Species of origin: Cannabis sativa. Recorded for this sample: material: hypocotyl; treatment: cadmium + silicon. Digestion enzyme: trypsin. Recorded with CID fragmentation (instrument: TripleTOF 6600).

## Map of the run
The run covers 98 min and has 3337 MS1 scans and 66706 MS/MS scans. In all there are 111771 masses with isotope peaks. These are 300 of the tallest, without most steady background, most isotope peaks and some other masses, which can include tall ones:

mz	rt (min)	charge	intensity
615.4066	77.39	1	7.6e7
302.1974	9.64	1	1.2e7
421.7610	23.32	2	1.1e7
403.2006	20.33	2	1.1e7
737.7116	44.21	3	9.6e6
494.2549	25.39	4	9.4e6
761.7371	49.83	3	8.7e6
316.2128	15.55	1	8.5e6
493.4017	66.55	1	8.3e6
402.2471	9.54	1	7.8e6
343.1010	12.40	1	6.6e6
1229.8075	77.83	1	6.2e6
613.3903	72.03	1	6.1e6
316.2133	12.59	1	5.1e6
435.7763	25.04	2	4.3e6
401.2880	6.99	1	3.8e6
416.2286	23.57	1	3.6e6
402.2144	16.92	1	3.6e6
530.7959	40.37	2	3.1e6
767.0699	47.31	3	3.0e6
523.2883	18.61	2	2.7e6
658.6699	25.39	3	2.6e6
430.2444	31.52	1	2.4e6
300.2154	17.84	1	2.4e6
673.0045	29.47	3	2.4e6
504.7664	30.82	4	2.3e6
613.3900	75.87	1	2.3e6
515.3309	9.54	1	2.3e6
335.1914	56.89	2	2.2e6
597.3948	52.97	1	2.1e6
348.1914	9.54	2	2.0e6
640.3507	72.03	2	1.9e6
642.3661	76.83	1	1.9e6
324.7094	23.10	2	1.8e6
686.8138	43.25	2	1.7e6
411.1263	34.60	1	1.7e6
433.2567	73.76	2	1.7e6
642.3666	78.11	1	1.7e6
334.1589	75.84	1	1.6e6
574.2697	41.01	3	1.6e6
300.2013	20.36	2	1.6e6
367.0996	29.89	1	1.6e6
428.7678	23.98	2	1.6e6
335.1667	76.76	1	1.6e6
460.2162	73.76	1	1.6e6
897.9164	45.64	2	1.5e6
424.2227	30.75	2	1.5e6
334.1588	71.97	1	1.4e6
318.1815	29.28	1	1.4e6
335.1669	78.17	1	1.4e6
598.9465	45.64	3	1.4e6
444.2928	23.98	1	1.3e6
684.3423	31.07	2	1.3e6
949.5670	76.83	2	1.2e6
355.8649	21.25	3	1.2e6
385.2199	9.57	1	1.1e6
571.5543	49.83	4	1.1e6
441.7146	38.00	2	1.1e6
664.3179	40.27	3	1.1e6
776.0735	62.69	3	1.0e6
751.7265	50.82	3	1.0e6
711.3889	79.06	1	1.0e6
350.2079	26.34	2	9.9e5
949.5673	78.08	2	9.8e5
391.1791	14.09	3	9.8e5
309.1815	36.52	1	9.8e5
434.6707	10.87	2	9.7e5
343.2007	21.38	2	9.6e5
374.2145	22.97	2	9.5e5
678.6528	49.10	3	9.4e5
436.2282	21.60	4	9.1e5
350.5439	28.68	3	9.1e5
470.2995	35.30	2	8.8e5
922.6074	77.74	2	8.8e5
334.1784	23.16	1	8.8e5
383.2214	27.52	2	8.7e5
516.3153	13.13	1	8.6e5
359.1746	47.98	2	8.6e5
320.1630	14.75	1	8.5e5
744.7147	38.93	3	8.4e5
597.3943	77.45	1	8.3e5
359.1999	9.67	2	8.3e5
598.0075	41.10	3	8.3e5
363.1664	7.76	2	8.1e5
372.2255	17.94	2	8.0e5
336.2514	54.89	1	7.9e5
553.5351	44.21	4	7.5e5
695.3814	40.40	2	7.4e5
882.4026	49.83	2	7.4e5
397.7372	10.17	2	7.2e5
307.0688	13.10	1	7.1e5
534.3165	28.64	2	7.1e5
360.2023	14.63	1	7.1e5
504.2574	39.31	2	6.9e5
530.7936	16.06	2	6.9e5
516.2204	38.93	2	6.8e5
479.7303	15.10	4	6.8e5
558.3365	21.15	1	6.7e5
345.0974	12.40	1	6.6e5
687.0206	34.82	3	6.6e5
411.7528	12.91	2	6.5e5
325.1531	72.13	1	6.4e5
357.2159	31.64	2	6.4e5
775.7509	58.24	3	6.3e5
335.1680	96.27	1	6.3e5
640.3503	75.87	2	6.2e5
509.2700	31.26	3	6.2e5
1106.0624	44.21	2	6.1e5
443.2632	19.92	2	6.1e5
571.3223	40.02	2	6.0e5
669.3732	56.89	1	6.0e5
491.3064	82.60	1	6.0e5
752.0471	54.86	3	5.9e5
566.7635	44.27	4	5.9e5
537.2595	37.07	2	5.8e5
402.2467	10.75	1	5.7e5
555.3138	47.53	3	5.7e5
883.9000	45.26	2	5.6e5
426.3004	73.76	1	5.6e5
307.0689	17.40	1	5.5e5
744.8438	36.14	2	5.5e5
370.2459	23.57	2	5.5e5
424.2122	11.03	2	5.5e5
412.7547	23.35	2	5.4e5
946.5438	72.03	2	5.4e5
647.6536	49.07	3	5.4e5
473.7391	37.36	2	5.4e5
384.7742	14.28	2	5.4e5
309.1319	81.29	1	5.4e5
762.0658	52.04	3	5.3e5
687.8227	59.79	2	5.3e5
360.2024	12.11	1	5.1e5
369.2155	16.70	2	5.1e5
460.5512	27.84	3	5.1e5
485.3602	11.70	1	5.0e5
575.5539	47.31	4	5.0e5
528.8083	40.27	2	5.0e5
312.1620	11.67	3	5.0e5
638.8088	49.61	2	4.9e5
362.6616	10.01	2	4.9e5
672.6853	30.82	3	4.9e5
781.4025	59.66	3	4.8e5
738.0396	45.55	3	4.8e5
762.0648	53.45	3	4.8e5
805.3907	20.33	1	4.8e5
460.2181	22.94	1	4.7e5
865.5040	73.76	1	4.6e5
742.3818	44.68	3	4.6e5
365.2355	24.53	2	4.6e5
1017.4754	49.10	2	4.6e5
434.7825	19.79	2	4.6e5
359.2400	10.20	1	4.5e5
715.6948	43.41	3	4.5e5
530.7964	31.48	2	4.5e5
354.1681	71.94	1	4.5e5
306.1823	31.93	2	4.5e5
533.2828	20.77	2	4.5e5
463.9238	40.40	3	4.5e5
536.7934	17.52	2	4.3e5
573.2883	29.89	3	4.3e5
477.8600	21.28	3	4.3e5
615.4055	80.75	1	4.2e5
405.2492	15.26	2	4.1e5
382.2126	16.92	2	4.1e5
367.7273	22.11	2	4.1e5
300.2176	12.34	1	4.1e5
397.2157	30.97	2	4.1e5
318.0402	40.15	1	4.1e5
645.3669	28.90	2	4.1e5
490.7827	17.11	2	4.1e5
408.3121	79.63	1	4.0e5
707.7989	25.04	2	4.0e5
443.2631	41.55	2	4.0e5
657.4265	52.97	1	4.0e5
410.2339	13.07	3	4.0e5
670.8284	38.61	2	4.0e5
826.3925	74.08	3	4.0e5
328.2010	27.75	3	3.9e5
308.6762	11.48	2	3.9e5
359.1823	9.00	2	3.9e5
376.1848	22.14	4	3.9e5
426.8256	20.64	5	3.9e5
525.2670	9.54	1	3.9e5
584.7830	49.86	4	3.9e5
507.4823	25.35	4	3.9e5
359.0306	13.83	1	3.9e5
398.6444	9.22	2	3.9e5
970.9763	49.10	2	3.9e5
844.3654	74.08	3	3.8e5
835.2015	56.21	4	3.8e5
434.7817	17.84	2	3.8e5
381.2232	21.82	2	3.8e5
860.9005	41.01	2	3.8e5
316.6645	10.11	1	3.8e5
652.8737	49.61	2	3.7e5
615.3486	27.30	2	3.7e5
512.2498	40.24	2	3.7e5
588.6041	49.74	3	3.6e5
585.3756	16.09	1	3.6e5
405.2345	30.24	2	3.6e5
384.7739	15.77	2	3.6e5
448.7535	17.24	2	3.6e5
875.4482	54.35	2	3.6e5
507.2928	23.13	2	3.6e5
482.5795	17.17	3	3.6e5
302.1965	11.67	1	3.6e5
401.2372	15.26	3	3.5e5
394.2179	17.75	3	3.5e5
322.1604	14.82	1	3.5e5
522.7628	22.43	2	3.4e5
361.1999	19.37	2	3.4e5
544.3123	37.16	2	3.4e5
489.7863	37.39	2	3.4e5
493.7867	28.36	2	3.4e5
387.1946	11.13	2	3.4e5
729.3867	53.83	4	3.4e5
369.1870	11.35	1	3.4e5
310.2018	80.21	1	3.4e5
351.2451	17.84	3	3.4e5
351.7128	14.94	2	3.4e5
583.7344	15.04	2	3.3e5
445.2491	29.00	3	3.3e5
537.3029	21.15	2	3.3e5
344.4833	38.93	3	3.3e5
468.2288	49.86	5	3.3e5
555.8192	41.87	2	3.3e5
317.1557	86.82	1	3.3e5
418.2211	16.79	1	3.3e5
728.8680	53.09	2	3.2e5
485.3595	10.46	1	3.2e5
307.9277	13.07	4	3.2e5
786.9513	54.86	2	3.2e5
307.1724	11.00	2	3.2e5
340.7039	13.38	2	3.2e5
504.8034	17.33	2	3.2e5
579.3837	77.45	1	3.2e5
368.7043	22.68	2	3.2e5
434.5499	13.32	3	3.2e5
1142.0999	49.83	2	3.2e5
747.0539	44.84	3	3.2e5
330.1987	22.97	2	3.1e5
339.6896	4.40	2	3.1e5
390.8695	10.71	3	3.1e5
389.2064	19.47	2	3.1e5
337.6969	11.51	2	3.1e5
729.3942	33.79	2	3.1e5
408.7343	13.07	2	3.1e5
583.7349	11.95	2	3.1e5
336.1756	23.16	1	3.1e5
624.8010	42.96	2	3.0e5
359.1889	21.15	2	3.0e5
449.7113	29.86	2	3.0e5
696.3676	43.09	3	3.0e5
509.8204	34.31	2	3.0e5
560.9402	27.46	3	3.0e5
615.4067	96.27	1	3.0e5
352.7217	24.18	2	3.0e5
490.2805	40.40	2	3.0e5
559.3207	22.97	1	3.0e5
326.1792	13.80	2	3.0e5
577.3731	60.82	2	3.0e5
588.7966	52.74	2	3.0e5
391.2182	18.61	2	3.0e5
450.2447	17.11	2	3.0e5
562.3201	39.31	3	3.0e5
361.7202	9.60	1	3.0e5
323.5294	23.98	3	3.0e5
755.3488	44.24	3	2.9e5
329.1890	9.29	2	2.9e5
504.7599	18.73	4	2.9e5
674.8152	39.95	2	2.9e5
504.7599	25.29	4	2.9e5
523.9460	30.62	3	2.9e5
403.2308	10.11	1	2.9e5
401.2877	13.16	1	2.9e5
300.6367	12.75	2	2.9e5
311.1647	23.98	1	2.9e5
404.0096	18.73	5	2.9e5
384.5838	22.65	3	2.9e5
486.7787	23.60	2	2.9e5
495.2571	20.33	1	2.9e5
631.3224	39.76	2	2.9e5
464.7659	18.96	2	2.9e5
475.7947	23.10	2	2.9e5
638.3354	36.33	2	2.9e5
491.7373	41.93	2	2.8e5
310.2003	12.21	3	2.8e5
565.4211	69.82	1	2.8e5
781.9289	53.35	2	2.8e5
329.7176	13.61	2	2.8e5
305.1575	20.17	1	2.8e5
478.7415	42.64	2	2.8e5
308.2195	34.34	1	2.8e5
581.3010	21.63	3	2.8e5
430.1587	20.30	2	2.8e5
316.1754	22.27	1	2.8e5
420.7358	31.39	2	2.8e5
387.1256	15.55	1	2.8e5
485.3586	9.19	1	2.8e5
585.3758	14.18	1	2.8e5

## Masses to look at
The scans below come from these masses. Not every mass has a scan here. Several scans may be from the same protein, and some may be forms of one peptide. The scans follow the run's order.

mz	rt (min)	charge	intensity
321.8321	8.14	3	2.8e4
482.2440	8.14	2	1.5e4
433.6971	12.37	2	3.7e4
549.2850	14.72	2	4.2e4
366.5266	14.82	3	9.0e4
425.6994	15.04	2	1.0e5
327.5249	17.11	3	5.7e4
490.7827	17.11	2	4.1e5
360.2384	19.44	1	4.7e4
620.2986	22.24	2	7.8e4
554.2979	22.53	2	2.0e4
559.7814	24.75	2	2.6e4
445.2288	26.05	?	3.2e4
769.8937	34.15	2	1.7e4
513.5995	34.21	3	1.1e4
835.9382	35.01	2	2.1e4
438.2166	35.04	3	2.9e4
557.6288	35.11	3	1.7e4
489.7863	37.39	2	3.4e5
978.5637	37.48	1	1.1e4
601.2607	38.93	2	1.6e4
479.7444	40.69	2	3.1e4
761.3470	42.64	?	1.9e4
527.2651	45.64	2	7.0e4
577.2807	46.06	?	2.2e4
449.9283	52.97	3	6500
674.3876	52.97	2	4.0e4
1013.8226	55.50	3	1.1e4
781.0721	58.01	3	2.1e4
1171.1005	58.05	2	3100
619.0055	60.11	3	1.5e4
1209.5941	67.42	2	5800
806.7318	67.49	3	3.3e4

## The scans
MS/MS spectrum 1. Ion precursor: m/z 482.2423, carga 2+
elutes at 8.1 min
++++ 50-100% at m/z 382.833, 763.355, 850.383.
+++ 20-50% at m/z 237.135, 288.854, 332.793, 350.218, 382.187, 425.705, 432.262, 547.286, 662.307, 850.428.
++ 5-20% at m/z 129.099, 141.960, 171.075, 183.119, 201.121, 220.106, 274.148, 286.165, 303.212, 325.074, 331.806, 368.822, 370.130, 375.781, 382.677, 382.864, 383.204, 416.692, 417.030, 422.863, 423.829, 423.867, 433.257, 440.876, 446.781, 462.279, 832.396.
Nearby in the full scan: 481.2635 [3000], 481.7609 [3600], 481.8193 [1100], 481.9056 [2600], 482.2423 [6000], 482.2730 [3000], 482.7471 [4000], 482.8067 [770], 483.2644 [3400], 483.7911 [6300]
Putative IDs:
1) ISTDDERK (0.99)
Ion assignments:
ion	m/z
y2	303.212
y3	432.262
y4	547.286
y4(2+)	274.148
y5	662.307
y6	763.355
y6(2+)	382.187
y7	850.383
y7(2+)	425.705
b2	201.121
y7-H2O	832.396
y7-H2O(2+)	416.692

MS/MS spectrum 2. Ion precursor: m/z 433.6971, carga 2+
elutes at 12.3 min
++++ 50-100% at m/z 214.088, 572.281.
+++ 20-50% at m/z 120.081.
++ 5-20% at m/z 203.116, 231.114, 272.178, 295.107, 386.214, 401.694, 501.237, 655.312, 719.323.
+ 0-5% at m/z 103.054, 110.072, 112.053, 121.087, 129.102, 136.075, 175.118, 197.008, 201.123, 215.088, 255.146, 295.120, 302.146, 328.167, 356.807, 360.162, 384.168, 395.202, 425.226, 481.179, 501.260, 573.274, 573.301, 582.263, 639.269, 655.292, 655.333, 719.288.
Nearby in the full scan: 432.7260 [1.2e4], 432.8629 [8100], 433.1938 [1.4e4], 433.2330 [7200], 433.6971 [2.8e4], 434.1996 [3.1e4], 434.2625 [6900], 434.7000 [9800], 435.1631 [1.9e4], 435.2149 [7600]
Putative IDs:
1) FM(ox)ADNPR (0.99)
Ion assignments:
ion	m/z
y1	175.118
y3	386.214
y4	501.237
y5	572.281
y6	719.323
y6(2+)	360.162
b2	295.107
b4	481.179
y2-NH3	255.146
y6-CH4SO	655.312
b2-CH4SO	231.114
parent-CH4SO(2+)	401.694
F immonium	120.081

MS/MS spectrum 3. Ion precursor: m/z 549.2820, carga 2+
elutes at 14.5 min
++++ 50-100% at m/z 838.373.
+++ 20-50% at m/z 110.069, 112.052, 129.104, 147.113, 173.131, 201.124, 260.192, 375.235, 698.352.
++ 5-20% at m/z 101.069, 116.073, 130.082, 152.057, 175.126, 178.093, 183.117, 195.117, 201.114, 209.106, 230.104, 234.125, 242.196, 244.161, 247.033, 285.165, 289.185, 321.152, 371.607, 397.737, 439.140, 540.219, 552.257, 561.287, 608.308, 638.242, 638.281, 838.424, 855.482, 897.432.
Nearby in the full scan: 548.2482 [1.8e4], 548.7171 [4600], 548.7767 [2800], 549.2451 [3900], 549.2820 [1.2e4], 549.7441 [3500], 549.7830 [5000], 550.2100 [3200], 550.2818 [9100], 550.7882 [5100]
Putative IDs:
1) SLAQHADDLK (0.98)
Ion assignments:
ion	m/z
y1	147.113
y2	260.192
y5	561.287
y6	698.352
y8	897.432
b2	201.124
b6	608.308
b8	838.373
y1-H2O	129.104
a2	173.131
a3	244.161
H immonium	110.069

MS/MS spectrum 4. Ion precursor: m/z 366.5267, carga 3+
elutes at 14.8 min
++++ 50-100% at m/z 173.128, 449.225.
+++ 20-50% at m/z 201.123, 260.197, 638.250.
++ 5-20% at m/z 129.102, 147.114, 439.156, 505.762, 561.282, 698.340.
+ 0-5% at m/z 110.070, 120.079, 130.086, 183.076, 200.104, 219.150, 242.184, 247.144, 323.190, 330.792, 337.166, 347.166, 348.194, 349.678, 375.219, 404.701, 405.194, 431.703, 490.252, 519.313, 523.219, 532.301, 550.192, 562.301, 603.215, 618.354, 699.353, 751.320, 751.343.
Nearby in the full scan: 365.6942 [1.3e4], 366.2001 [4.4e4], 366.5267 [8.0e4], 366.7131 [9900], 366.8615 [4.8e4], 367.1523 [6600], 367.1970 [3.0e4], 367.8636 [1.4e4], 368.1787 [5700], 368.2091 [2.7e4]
The same neutral mass as scan 3, at another charge and at about the same time. Shared peaks include that scan's b2, y1, y2, y5 and y6.
Putative IDs:
1) SLAQHADDLK (0.99)
Ion assignments:
ion	m/z
y1	147.114
y2	260.197
y3	375.219
y4	490.252
y5	561.282
y6	698.340
y6(2+)	349.678
y8(2+)	449.225
y9(2+)	505.762
b2	201.123
y1-H2O	129.102
y1-NH3	130.086
y2-H2O	242.184
y7-H2O(2+)	404.701
y7-NH3(2+)	405.194
a2	173.128
int. AQ	200.104
int. HADD	439.156
H immonium	110.070

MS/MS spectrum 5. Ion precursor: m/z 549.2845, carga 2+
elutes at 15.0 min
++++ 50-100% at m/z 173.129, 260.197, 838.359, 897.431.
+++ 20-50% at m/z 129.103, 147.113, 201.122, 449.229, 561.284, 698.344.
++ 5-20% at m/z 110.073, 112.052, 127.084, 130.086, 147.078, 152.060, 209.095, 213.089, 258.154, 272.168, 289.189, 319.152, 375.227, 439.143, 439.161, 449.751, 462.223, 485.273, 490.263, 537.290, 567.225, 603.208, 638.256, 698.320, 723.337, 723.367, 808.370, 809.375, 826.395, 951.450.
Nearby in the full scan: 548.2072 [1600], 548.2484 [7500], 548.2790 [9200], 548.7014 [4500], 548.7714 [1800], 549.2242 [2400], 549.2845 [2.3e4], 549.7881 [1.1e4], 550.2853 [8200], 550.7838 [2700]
Same neutral mass as scan 4, in a different charge state and at about the same time. The peaks in common include that scan's b2, y1, y2, y3, y5, y6 and y8(2+).
Putative IDs:
1) SLAQHADDLK (0.99)
Ion assignments:
ion	m/z
y1	147.113
y2	260.197
y3	375.227
y5	561.284
y6	698.344
y7	826.395
y8	897.431
y8(2+)	449.229
b2	201.122
b7	723.337
b8	838.359
b9	951.450
y1-H2O	129.103
y1-NH3	130.086
y7-NH3	809.375
a2	173.129
H immonium	110.073

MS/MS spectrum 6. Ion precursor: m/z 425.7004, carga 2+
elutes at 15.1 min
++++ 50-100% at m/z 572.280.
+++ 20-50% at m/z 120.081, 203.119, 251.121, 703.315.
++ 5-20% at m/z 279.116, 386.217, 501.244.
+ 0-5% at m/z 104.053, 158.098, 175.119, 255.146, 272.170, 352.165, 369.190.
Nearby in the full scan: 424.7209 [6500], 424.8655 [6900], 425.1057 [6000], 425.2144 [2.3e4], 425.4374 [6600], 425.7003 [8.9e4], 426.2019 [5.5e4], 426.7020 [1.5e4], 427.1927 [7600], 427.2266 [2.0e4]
Compared with scan 2, this peptide measures about 15.99 Da lighter. Recurring here: scan 2's y1, y3, y4 and y5. Shifted by that mass, divided by the ion's charge: scan 2's b2 to 279.116, y6 to 703.315, y6(2+) to 352.165.
Putative IDs:
1) FMADNPR (0.99)
Ion assignments:
ion	m/z
y1	175.119
y2	272.170
y3	386.217
y4	501.244
y4(2+)	251.121
y5	572.280
y6	703.315
y6(2+)	352.165
b2	279.116
y2-NH3	255.146
y3-NH3	369.190
M immonium	104.053
F immonium	120.081

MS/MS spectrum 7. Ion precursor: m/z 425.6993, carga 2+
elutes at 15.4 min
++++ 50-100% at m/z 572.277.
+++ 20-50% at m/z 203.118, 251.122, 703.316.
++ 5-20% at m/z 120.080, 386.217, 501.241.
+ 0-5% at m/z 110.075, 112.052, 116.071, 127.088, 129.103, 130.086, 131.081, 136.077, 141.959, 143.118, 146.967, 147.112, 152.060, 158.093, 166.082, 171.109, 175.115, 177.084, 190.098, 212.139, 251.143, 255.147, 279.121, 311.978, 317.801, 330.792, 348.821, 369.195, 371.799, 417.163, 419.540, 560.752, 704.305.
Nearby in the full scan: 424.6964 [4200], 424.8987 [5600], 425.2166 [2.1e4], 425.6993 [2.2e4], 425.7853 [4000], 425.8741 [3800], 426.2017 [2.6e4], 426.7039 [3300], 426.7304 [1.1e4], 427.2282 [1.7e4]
The same precursor as scan 6 and at about the same time. Shared peaks include that scan's b2, y1, y3, y4, y4(2+), y5 and y6.
Putative IDs:
1) FMADNPR (0.99)
Ion assignments:
ion	m/z
y1	175.115
y3	386.217
y4	501.241
y4(2+)	251.122
y5	572.277
y6	703.316
b2	279.121
y1-NH3	158.093
y2-NH3	255.147
y3-NH3	369.195
F immonium	120.080

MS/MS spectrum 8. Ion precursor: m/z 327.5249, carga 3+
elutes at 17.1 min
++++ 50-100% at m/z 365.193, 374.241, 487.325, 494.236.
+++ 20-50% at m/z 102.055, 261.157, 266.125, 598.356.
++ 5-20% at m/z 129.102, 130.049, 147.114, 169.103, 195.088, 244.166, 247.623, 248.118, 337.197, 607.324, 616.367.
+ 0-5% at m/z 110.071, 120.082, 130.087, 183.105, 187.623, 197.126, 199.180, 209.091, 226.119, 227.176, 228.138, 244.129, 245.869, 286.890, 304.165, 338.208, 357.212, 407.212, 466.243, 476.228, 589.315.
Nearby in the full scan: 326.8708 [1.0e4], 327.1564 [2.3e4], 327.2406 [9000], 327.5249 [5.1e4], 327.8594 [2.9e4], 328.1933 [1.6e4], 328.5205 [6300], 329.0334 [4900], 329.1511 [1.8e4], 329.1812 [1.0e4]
Putative IDs:
1) HGAVELLNK (0.99)
Ion assignments:
ion	m/z
y1	147.114
y2	261.157
y3	374.241
y3(2+)	187.623
y4	487.325
y4(2+)	244.166
y5	616.367
b2	195.088
b3	266.125
b4	365.193
b5	494.236
b5(2+)	247.623
b6	607.324
b6(2+)	304.165
y1-H2O	129.102
y1-NH3	130.087
y2-NH3	244.129
y3-NH3	357.212
y5-H2O	598.356
b3-H2O	248.118
b5-H2O	476.228
b6-H2O	589.315
a4	337.197
a5	466.243
int. LL-CO	199.180
int. LL	227.176
E immonium	102.055
H immonium	110.071

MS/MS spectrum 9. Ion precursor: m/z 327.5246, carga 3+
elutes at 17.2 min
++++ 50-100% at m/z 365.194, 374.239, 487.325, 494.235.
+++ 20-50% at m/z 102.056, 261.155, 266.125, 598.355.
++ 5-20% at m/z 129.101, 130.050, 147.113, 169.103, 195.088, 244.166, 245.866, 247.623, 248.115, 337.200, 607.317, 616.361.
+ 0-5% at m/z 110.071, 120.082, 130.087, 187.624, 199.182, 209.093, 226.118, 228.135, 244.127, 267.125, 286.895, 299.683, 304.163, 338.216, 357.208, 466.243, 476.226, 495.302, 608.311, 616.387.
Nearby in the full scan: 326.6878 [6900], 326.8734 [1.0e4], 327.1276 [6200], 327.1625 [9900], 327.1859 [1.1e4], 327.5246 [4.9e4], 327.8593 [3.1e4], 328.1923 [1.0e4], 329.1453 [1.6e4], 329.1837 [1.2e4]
Same precursor as scan 8 and at about the same time. The peaks in common include that scan's b6(2+), y1, y2, y3, y3(2+), y4, y4(2+) and y5.
Putative IDs:
1) HGAVELLNK (0.99)
Ion assignments:
ion	m/z
y1	147.113
y2	261.155
y3	374.239
y3(2+)	187.624
y4	487.325
y4(2+)	244.166
y5	616.361
b2	195.088
b3	266.125
b4	365.194
b5	494.235
b5(2+)	247.623
b6	607.317
b6(2+)	304.163
y1-H2O	129.101
y1-NH3	130.087
y2-NH3	244.127
y3-NH3	357.208
y5-H2O	598.355
y5-H2O(2+)	299.683
b3-H2O	248.115
b5-H2O	476.226
a4	337.200
a5	466.243
int. LN	228.135
E immonium	102.056
H immonium	110.071

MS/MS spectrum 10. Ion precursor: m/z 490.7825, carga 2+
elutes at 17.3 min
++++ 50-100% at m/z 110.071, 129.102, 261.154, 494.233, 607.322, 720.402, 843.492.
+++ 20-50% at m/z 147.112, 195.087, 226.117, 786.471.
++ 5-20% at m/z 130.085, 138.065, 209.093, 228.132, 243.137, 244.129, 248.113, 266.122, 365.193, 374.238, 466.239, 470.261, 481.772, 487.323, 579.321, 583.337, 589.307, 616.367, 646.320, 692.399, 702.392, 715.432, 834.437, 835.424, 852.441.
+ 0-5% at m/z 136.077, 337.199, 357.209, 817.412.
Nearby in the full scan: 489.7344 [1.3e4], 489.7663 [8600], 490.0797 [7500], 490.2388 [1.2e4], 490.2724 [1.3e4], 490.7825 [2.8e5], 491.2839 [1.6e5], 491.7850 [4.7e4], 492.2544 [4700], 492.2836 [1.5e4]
Same neutral mass as scan 9, at another charge and at about the same time. The peaks in common include that scan's b4, b5, b6, y1, y2, y3, y4 and y5.
Putative IDs:
1) HGAVELLNK (0.99)
Ion assignments:
ion	m/z
y1	147.112
y2	261.154
y3	374.238
y4	487.323
y5	616.367
y6	715.432
y7	786.471
y8	843.492
b2	195.087
b3	266.122
b4	365.193
b5	494.233
b6	607.322
b7	720.402
b8	834.437
y1-H2O	129.102
y1-NH3	130.085
y2-NH3	244.129
y3-NH3	357.209
b3-H2O	248.113
b6-H2O	589.307
b7-H2O	702.392
b8-NH3	817.412
a4	337.199
a5	466.239
a6	579.321
parent-H2O(2+)	481.772
int. LN	228.132
int. ELLN	470.261
H immonium	110.071

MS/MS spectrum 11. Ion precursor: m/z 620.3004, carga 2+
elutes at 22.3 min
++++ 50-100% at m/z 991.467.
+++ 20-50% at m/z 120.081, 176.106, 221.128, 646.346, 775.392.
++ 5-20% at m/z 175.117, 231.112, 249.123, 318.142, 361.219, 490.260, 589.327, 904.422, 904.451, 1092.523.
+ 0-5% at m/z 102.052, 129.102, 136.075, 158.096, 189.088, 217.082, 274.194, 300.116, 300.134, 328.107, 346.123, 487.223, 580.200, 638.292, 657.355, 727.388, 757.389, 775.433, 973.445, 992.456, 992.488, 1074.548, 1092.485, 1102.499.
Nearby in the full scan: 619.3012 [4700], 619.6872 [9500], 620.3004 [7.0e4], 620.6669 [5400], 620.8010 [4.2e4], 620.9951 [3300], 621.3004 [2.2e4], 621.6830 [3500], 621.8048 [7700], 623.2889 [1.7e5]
Putative IDs:
1) FTSEEGVESVR (0.99)
Ion assignments:
ion	m/z
y1	175.117
y3	361.219
y4	490.260
y5	589.327
y6	646.346
y7	775.392
y8	904.451
y9	991.467
y10	1092.523
b2	249.123
y1-NH3	158.096
y7-H2O	757.389
y9-H2O	973.445
y9-H2O(2+)	487.223
b2-H2O	231.112
b3-H2O	318.142
a2	221.128
int. TS	189.088
int. SE	217.082
int. SEE	346.123
F immonium	120.081

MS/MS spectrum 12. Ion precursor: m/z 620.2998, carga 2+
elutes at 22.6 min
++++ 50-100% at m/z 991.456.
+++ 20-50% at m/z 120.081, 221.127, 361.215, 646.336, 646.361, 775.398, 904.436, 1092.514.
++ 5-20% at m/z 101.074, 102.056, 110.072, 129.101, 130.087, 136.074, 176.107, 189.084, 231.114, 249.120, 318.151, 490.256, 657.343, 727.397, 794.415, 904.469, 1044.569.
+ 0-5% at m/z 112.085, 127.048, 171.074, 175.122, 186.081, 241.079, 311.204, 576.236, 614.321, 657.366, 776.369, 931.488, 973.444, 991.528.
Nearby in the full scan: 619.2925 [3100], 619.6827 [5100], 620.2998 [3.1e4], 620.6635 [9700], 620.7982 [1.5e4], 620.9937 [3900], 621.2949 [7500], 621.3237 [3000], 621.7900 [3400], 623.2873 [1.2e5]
The same precursor as scan 11 and at about the same time. The peaks in common include scan 11's y1, y3, y4, y6, y7, y8, y9 and y10.
Putative IDs:
1) FTSEEGVESVR (0.99)
Ion assignments:
ion	m/z
y1	175.122
y3	361.215
y4	490.256
y6	646.361
y7	775.398
y8	904.436
y9	991.456
y10	1092.514
b2	249.120
y9-H2O	973.444
b2-H2O	231.114
b3-H2O	318.151
b5-H2O	576.236
a2	221.127
E immonium	102.056
R-NH3 immonium	112.085
F immonium	120.081

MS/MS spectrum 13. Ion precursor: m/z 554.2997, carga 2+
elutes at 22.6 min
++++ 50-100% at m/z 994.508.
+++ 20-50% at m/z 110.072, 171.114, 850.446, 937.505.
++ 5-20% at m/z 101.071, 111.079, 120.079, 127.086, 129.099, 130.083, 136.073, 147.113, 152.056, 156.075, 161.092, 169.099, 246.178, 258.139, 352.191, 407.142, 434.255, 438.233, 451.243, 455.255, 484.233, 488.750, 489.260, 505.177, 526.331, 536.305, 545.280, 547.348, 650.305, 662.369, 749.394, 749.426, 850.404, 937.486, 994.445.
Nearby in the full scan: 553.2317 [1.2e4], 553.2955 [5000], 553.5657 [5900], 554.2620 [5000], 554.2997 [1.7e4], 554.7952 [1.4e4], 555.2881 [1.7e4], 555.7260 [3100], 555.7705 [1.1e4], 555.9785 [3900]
Putative IDs:
1) IGSTSDLTSVK (0.99)
Ion assignments:
ion	m/z
y1	147.113
y2	246.178
y4	434.255
y5	547.348
y6	662.369
y7	749.394
y8	850.446
y9	937.486
y10	994.508
b2	171.114
y10-H2O(2+)	488.750

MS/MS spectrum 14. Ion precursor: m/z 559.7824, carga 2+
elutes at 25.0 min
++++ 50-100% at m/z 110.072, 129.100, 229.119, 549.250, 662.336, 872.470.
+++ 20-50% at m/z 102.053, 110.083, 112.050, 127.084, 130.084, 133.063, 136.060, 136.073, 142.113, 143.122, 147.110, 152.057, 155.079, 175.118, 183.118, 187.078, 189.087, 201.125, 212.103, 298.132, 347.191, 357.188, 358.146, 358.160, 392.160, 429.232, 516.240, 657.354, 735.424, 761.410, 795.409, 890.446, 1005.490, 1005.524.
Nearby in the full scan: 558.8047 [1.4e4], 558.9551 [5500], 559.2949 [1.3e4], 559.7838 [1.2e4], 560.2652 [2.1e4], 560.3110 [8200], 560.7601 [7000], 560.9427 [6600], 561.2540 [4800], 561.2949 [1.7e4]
Putative IDs:
1) IDEVLSDAEK (0.99)
Ion assignments:
ion	m/z
y1	147.110
y3	347.191
y5	549.250
y6	662.336
y7	761.410
y8	890.446
y9	1005.490
b2	229.119
b3	358.160
b6	657.354
y1-NH3	130.084
a2	201.125
int. EVLS	429.232

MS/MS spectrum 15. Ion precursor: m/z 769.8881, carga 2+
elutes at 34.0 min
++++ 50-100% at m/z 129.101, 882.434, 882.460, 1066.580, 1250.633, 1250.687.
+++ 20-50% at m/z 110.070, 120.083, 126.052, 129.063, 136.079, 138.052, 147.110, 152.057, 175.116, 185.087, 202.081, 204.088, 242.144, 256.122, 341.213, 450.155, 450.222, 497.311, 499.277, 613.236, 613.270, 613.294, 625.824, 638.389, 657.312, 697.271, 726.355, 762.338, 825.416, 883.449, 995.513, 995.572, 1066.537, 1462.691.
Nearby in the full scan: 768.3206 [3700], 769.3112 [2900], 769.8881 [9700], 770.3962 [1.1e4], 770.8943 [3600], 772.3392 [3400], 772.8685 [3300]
Putative IDs:
1) SSNPSAIGVIYTDSK (0.99)
Ion assignments:
ion	m/z
y1	147.110
y4	450.222
y5	613.294
y6	726.355
y8	882.460
y10	1066.580
y12	1250.687
y12(2+)	625.824
b7	657.312
y1-H2O	129.101

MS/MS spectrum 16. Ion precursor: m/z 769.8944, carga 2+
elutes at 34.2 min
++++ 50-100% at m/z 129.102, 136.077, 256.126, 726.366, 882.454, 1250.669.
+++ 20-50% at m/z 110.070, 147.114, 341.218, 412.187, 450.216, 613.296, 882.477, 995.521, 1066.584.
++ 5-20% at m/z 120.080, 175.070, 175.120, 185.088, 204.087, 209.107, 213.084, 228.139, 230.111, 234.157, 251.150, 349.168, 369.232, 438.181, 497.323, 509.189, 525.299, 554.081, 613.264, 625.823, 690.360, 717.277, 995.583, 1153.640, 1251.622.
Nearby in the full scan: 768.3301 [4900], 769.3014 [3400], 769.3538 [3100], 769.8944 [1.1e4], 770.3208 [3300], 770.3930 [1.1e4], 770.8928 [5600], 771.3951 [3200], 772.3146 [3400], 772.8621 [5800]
Same precursor as scan 15 and at about the same time. Recurring here: that scan's y1, y4, y6, y8, y10, y12 and y12(2+).
Putative IDs:
1) SSNPSAIGVIYTDSK (0.99)
Ion assignments:
ion	m/z
y1	147.114
y3	349.168
y4	450.216
y6	726.366
y8	882.454
y9	995.521
y10	1066.584
y12	1250.669
y12(2+)	625.823
b2	175.070
y1-H2O	129.102
int. PSA	256.126
int. AIGV	341.218
int. PSAIGV	525.299
Y immonium	136.077

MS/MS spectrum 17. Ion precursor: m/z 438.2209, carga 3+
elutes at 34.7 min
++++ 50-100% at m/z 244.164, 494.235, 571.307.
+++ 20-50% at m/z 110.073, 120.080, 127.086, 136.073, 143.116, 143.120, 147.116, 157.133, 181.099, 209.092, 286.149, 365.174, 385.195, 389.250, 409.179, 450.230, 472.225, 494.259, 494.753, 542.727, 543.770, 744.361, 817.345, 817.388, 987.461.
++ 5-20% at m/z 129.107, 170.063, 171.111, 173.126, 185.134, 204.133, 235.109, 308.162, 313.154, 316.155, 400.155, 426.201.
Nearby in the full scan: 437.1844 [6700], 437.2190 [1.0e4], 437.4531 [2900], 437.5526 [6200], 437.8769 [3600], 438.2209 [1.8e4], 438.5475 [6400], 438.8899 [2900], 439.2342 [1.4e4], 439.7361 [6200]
Putative IDs:
1) EPVGLDMVHMGK (0.99)
Ion assignments:
ion	m/z
y1	147.116
y2	204.133
y4	472.225
y5	571.307
y5(2+)	286.149
y7	817.345
y7(2+)	409.179
y9	987.461
y9(2+)	494.235
y10(2+)	543.770
b2-H2O	209.092
b3-H2O	308.162
b4-H2O	365.174
H immonium	110.073

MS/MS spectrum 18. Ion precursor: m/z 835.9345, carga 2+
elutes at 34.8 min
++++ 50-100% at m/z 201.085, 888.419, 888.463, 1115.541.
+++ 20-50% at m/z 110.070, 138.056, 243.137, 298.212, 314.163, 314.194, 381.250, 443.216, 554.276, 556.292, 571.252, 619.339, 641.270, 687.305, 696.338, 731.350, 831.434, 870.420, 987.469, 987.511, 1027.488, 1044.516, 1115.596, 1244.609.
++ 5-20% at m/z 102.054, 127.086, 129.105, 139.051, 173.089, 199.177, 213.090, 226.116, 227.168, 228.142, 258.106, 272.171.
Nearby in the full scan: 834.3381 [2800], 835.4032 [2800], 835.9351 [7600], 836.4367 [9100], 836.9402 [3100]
Putative IDs:
1) EALLEAGVGPDNGVTTK (0.90)
Ion assignments:
ion	m/z
y6	619.339
y8	831.434
y10	987.511
y11	1044.516
y13	1244.609
b2	201.085
b5	556.292
y9-H2O	870.420
y11-NH3	1027.488
a1	102.054
a2	173.089
int. EAG	258.106
int. ALL	298.212

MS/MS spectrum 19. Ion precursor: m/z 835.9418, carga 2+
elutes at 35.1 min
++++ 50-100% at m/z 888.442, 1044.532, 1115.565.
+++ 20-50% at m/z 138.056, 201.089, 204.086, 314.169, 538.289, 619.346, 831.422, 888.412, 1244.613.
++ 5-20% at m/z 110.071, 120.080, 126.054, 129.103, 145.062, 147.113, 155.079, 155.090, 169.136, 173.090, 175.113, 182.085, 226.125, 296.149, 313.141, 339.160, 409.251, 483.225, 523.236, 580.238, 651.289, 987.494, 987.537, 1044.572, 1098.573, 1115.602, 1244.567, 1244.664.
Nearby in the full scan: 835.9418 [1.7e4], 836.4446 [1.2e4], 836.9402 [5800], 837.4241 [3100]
Same precursor as scan 18 and at about the same time. Shared peaks include that scan's b2, y6, y8, y10, y11 and y13.
Putative IDs:
1) EALLEAGVGPDNGVTTK (0.99)
Ion assignments:
ion	m/z
y1	147.113
y6	619.346
y8	831.422
y9	888.442
y10	987.494
y11	1044.532
y12	1115.565
y13	1244.613
b2	201.089
b3	314.169
y1-H2O	129.103
b4-H2O	409.251
b5-H2O	538.289
a2	173.090

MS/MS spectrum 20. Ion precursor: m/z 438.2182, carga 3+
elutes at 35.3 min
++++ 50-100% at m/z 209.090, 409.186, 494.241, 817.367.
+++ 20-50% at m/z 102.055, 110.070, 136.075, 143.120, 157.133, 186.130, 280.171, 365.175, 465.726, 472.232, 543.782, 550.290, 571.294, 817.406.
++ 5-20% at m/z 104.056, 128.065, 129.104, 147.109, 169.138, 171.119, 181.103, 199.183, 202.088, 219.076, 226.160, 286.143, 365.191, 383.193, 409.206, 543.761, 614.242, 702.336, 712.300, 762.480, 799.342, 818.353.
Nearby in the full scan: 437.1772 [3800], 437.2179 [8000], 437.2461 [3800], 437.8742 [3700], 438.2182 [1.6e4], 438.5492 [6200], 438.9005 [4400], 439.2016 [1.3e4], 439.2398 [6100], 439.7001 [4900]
The same precursor as scan 17. Recurring here: scan 17's y4, y5, y7(2+), y9(2+) and y10(2+).
Putative IDs:
1) EPVGLDMVHMGK (0.99)
Ion assignments:
ion	m/z
y4	472.232
y5	571.294
y6	702.336
y7	817.367
y7(2+)	409.186
y8(2+)	465.726
y9(2+)	494.241
y10(2+)	543.782
b4	383.193
b2-H2O	209.090
a1	102.055
H immonium	110.070

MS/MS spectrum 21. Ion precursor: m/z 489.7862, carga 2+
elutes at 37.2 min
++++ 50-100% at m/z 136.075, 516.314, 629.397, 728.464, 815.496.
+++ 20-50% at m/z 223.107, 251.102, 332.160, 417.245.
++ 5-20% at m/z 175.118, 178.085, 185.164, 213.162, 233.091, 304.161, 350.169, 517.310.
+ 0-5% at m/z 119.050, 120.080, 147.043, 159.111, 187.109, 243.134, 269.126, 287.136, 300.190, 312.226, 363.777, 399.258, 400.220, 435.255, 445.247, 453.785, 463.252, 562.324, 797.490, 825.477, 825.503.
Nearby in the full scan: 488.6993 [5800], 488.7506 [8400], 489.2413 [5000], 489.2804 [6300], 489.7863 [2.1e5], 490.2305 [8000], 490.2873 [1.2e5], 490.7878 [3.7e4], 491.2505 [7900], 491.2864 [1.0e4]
Putative IDs:
1) YSVLVLER (0.99)
Ion assignments:
ion	m/z
y1	175.118
y2	304.161
y3	417.245
y4	516.314
y5	629.397
y6	728.464
y7	815.496
b2	251.102
b3	350.169
b4	463.252
b5	562.324
y2-NH3	287.136
y3-NH3	400.220
y7-H2O	797.490
b2-H2O	233.091
b3-H2O	332.160
b4-H2O	445.247
a2	223.107
int. LE	243.134
int. SVL	300.190
int. VLV	312.226
int. SVLV	399.258
Y immonium	136.075

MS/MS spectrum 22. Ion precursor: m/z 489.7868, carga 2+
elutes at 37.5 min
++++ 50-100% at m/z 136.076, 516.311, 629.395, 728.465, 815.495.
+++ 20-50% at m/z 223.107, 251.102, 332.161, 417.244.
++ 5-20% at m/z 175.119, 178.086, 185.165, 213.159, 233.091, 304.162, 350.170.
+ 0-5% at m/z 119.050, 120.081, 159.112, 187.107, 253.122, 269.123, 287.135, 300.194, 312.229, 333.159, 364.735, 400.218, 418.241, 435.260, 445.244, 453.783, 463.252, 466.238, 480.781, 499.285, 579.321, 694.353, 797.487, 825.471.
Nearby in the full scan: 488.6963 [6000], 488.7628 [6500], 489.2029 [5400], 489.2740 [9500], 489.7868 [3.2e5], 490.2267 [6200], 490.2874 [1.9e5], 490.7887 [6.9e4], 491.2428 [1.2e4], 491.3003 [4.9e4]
The same precursor as scan 21 and at about the same time. Recurring here: that scan's b4, y1, y2, y3, y4, y5, y6 and y7.
Putative IDs:
1) YSVLVLER (0.99)
Ion assignments:
ion	m/z
y1	175.119
y2	304.162
y3	417.244
y4	516.311
y5	629.395
y6	728.465
y6(2+)	364.735
y7	815.495
b2	251.102
b3	350.170
b4	463.252
y2-NH3	287.135
y3-NH3	400.218
y4-NH3	499.285
y7-H2O	797.487
b2-H2O	233.091
b3-H2O	332.161
b4-H2O	445.244
a2	223.107
a4	435.260
parent-H2O(2+)	480.781
int. SV-CO	159.112
int. VL-CO	185.165
int. SV	187.107
int. VL	213.159
int. VLV	312.229
Y immonium	136.076

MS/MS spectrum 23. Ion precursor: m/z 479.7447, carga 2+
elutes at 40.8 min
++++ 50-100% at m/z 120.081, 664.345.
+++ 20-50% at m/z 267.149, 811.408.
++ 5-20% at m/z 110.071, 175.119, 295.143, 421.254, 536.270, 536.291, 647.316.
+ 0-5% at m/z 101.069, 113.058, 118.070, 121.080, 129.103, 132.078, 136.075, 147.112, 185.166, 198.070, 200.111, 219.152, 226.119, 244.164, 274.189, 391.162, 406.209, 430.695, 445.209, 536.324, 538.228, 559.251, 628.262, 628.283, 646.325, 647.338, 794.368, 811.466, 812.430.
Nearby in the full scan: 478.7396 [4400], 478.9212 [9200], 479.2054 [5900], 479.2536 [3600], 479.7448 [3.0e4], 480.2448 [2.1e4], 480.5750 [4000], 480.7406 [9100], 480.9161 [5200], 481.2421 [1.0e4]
Putative IDs:
1) FFQDFVR (0.99)
Ion assignments:
ion	m/z
y1	175.119
y2	274.189
y3	421.254
y5	664.345
y6	811.408
y6(2+)	406.209
b2	295.143
b4	538.228
y5-H2O	646.325
y5-NH3	647.316
a2	267.149
int. FQD	391.162
Q immonium	101.069
F immonium	120.081

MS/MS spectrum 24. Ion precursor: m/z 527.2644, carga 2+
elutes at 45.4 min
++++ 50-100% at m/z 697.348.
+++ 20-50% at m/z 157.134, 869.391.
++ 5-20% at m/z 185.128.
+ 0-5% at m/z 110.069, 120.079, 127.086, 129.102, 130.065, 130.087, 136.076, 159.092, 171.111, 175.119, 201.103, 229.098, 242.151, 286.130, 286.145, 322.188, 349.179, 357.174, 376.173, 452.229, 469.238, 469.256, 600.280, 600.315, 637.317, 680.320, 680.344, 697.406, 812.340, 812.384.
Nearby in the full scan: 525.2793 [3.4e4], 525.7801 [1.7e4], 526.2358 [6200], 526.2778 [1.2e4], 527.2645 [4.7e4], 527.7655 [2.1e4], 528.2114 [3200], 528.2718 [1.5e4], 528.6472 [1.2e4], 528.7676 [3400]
Putative IDs:
1) AIGDPMFFR (0.99)
Ion assignments:
ion	m/z
y1	175.119
y2	322.188
y3	469.256
y5	697.348
y5(2+)	349.179
y6	812.384
y7	869.391
b2	185.128
b3	242.151
b4	357.174
y3-NH3	452.229
y5-NH3	680.320
a2	157.134
int. IG	171.111
F immonium	120.079

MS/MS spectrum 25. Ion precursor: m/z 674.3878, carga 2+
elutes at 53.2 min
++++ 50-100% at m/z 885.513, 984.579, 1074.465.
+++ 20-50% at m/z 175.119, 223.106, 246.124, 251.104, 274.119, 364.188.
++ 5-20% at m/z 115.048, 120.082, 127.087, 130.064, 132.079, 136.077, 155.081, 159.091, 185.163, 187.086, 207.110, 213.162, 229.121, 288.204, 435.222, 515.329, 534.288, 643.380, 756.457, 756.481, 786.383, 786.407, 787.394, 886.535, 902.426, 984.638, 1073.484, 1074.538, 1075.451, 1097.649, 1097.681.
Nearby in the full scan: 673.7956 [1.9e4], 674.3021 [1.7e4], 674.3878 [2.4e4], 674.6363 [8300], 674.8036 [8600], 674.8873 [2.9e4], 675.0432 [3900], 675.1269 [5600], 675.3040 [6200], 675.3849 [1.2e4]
Putative IDs:
1) SYLVELQQIVR (0.99)
Ion assignments:
ion	m/z
y1	175.119
y4	515.329
y5	643.380
y6	756.481
y7	885.513
y8	984.579
y9	1097.681
b2	251.104
b3	364.188
a2	223.106
int. LV	213.162
int. VE	229.121
Y immonium	136.077

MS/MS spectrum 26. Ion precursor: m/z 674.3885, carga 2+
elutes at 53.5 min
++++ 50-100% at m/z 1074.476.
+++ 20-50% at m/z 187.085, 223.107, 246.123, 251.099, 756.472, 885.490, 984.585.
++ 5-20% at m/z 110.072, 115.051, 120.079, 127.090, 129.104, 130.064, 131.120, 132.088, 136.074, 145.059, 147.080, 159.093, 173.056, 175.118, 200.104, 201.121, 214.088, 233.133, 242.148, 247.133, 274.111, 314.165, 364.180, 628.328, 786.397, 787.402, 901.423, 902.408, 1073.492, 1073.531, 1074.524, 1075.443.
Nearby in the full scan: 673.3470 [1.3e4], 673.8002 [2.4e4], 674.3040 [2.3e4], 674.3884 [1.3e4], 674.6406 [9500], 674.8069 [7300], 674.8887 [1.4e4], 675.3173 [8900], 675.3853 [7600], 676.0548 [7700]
The same precursor as scan 25 and at about the same time. The peaks in common include scan 25's b2, b3, y1, y6 and y8.
Putative IDs:
1) SYLVELQQIVR (0.90)
Ion assignments:
ion	m/z
y1	175.118
y6	756.472
y8	984.585
b2	251.099
b3	364.180
a2	223.107
Y immonium	136.074

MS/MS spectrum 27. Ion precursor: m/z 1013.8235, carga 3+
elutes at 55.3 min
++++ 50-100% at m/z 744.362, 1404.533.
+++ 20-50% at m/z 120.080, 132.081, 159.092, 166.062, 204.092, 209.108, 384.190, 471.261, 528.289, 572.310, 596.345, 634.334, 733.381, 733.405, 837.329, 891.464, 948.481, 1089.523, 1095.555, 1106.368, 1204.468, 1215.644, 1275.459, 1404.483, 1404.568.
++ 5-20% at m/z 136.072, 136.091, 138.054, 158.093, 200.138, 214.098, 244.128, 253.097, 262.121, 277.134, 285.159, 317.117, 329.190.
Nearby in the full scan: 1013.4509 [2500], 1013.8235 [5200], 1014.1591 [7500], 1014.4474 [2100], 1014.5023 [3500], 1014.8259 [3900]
Putative IDs:
1) AHPNTLVASGFLTNLVEADDDDGDTPAQR (0.90)
Ion assignments:
ion	m/z
y4	471.261
y5	572.310
y7	744.362
y11	1204.468
y13	1404.568
b6	634.334
b7	733.405
b9	891.464
b10	948.481
b11	1095.555
y1-NH3	158.093
F immonium	120.080

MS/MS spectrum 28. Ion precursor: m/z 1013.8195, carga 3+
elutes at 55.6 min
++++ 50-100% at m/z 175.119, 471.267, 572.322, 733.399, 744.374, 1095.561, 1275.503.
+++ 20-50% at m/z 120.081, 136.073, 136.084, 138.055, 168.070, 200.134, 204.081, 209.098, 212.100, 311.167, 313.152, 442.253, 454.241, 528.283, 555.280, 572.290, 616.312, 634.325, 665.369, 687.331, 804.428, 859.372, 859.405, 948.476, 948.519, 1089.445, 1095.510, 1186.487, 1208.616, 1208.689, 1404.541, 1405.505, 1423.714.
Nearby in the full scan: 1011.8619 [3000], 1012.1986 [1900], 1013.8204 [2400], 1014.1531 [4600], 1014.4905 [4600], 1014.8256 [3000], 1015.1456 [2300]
Same precursor as scan 27 and at about the same time. The peaks in common include scan 27's b6, b7, b10, b11, y4, y5, y7 and y13.
Putative IDs:
1) AHPNTLVASGFLTNLVEADDDDGDTPAQR (0.99)
Ion assignments:
ion	m/z
y1	175.119
y4	471.267
y5	572.322
y6	687.331
y7	744.374
y8	859.405
y10	1089.445
y12	1275.503
y13	1404.541
b6	634.325
b7	733.399
b8	804.428
b10	948.476
b11	1095.561
b14	1423.714
y4-NH3	454.241
y5-NH3	555.280
b6-H2O	616.312
int. PNT	313.152
F immonium	120.081

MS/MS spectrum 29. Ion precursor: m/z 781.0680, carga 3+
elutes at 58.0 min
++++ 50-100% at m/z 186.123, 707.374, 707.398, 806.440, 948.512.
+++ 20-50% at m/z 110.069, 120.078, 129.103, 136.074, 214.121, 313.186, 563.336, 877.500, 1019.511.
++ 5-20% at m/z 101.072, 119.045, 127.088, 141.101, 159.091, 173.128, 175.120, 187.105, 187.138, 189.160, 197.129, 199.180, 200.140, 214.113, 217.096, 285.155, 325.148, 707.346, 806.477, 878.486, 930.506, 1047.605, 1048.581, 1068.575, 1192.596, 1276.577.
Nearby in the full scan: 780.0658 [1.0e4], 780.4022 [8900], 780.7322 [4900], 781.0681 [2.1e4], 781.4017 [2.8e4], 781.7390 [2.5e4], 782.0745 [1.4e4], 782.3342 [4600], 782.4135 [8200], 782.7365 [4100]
Putative IDs:
1) NVVDGSTTFNSATVAAVGSGFLAR (0.90)
Ion assignments:
ion	m/z
y1	175.120
y5	563.336
y7	707.374
y8	806.440
y9	877.500
y10	948.512
y11	1047.605
b2	214.121
b3	313.186
y10-H2O	930.506
b13-H2O	1276.577
a2	186.123
F immonium	120.078

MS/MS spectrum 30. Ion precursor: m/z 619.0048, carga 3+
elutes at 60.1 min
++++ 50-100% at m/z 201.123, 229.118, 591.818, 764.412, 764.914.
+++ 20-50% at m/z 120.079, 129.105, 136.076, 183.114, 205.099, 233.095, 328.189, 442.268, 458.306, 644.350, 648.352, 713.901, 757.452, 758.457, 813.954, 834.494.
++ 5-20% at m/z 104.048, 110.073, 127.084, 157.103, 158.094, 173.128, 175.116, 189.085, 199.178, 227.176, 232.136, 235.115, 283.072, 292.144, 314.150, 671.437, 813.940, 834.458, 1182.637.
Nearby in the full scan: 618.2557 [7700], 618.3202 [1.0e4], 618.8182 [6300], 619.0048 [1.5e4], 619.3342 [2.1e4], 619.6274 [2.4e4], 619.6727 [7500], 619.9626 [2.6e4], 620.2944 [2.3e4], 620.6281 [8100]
Putative IDs:
1) DLVTMLGGPHYNVLLGR (0.99)
Ion assignments:
ion	m/z
y1	175.116
y2	232.136
y4	458.306
y7	834.494
y11	1182.637
y11(2+)	591.818
y12(2+)	648.352
y14(2+)	764.412
y15(2+)	813.940
b2	229.118
b3	328.189
y1-NH3	158.094
a2	201.123
int. TM-CO	205.099
int. LL	227.176
int. TM	233.095
H immonium	110.073
Y immonium	136.076
y14(2+) M+1	764.914

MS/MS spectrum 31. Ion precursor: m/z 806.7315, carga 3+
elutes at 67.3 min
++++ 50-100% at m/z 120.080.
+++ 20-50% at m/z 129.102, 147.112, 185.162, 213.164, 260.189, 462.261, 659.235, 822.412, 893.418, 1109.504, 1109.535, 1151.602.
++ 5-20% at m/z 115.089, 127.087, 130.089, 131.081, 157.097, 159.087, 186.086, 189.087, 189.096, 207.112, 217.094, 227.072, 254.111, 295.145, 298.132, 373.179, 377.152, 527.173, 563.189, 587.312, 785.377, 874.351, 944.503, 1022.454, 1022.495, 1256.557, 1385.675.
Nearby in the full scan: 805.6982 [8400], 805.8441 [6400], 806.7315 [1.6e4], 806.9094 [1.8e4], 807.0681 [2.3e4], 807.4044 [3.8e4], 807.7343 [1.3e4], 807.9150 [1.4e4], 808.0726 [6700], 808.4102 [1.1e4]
Putative IDs:
1) VLGGTSMINAAFFSEADNDFLAK (0.90)
Ion assignments:
ion	m/z
y1	147.112
y7	822.412
y9	1022.495
y10	1109.504
b2	213.164
b10	944.503
y1-NH3	130.089
y12-H2O	1385.675
a2	185.162
int. NDF	377.152
F immonium	120.080

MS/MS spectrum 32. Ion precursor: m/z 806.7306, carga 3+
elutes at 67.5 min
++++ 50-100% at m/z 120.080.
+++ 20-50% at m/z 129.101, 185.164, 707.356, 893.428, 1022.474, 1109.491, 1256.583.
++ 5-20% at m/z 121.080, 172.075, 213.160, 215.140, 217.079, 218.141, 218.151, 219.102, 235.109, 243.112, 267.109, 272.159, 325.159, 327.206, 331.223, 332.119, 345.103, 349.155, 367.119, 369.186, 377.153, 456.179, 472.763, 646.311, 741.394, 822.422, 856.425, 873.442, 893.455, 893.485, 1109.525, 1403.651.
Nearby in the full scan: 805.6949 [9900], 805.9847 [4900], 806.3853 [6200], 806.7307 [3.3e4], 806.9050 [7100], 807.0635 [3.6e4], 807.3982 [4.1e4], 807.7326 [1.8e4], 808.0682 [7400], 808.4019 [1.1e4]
Same precursor as scan 31 and at about the same time. The peaks in common include scan 31's b2, y9 and y10.
Putative IDs:
1) VLGGTSMINAAFFSEADNDFLAK (0.90)
Ion assignments:
ion	m/z
y2	218.151
y8	893.428
y9	1022.474
y10	1109.525
y11	1256.583
y12	1403.651
b2	213.160
b4	327.206
b7	646.311
b9	873.442
y1-H2O	129.101
b8-H2O	741.394
b9-NH3	856.425
a2	185.164
int. FS	235.109
int. DND	345.103
F immonium	120.080

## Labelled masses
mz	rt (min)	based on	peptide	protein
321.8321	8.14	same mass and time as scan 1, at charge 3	ISTDDERK	Heat shock 70 kDa protein 17 (A0A7J6GFI1)
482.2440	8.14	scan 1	ISTDDERK	Heat shock 70 kDa protein 17 (A0A7J6GFI1)
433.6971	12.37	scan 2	FM(ox)ADNPR	(R)-mandelonitrile lyase (A0A7J6GLR3)
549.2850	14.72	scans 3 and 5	SLAQHADDLK	Pectinesterase (A0AB40E816)
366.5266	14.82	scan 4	SLAQHADDLK	Pectinesterase (A0AB40E816)
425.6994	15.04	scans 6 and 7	FMADNPR	(R)-mandelonitrile lyase (A0A7J6GLR3)
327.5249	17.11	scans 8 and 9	HGAVELLNK	(R)-mandelonitrile lyase (A0A7J6GLR3)
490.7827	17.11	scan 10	HGAVELLNK	(R)-mandelonitrile lyase (A0A7J6GLR3)
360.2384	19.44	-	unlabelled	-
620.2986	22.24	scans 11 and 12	FTSEEGVESVR	(R)-mandelonitrile lyase (A0A7J6GLR3)
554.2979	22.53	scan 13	IGSTSDLTSVK	Pectinesterase (A0AB40E816)
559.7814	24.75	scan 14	IDEVLSDAEK	Heat shock 70 kDa protein 17 (A0A7J6GFI1)
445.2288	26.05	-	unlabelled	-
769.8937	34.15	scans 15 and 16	SSNPSAIGVIYTDSK	(R)-mandelonitrile lyase (A0A7J6GLR3)
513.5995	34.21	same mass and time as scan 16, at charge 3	SSNPSAIGVIYTDSK	(R)-mandelonitrile lyase (A0A7J6GLR3)
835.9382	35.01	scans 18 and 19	EALLEAGVGPDNGVTTK	(R)-mandelonitrile lyase (A0A7J6GLR3)
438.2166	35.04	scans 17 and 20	EPVGLDMVHMGK	beta-galactosidase (A0A7J6DR47)
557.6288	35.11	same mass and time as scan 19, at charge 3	EALLEAGVGPDNGVTTK	(R)-mandelonitrile lyase (A0A7J6GLR3)
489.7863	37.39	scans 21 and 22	YSVLVLER	(R)-mandelonitrile lyase (A0A7J6GLR3)
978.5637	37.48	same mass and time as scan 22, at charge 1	YSVLVLER	(R)-mandelonitrile lyase (A0A7J6GLR3)
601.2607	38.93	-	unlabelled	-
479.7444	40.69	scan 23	FFQDFVR	Peroxidase (A0A803RBH0)
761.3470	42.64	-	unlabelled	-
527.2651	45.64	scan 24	AIGDPMFFR	Heat shock 70 kDa protein 17 (A0A7J6GFI1)
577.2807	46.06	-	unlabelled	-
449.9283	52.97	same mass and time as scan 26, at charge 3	SYLVELQQIVR	Heat shock 70 kDa protein 17 (A0A7J6GFI1)
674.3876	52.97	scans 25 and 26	SYLVELQQIVR	Heat shock 70 kDa protein 17 (A0A7J6GFI1)
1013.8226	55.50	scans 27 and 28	AHPNTLVASGFLTNLVEADDDDGDTPAQR	(R)-mandelonitrile lyase (A0A7J6GLR3)
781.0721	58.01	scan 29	NVVDGSTTFNSATVAAVGSGFLAR	Pectinesterase (A0AB40E816)
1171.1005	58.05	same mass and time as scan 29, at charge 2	NVVDGSTTFNSATVAAVGSGFLAR	Pectinesterase (A0AB40E816)
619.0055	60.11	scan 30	DLVTMLGGPHYNVLLGR	Peroxidase (A0A803RBH0)
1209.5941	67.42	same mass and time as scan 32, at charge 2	VLGGTSMINAAFFSEADNDFLAK	(R)-mandelonitrile lyase (A0A7J6GLR3)
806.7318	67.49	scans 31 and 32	VLGGTSMINAAFFSEADNDFLAK	(R)-mandelonitrile lyase (A0A7J6GLR3)

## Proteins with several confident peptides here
- Scans 1, 14, 24, 25 and 26: 4 peptides of Heat shock 70 kDa protein 17 (F8388_021292, A0A7J6GFI1). These scans cover residues 792-799, 833-841, 857-867 and 881-890 of its 1000 residues.
- Scans 2, 6, 7, 8, 9, 10, 11, 12, 15, 16, 18, 19, 21, 22, 27, 28, 31 and 32: 8 peptides of (R)-mandelonitrile lyase (G4B88_016288, A0A7J6GLR3). These scans cover residues 72-79, 85-124, 127-149, 185-201, 220-228, 251-265 and 320-326 of its 2220 residues.
- Scans 3, 4, 5, 13 and 29: 3 peptides of Pectinesterase (A0AB40E816). These scans cover residues 160-169, 343-366 and 473-483 of its 586 residues.
- Scans 23 and 30: 2 peptides of Peroxidase (LOC115699599, A0A803RBH0). These scans cover residues 137-153 and 300-306 of its 333 residues.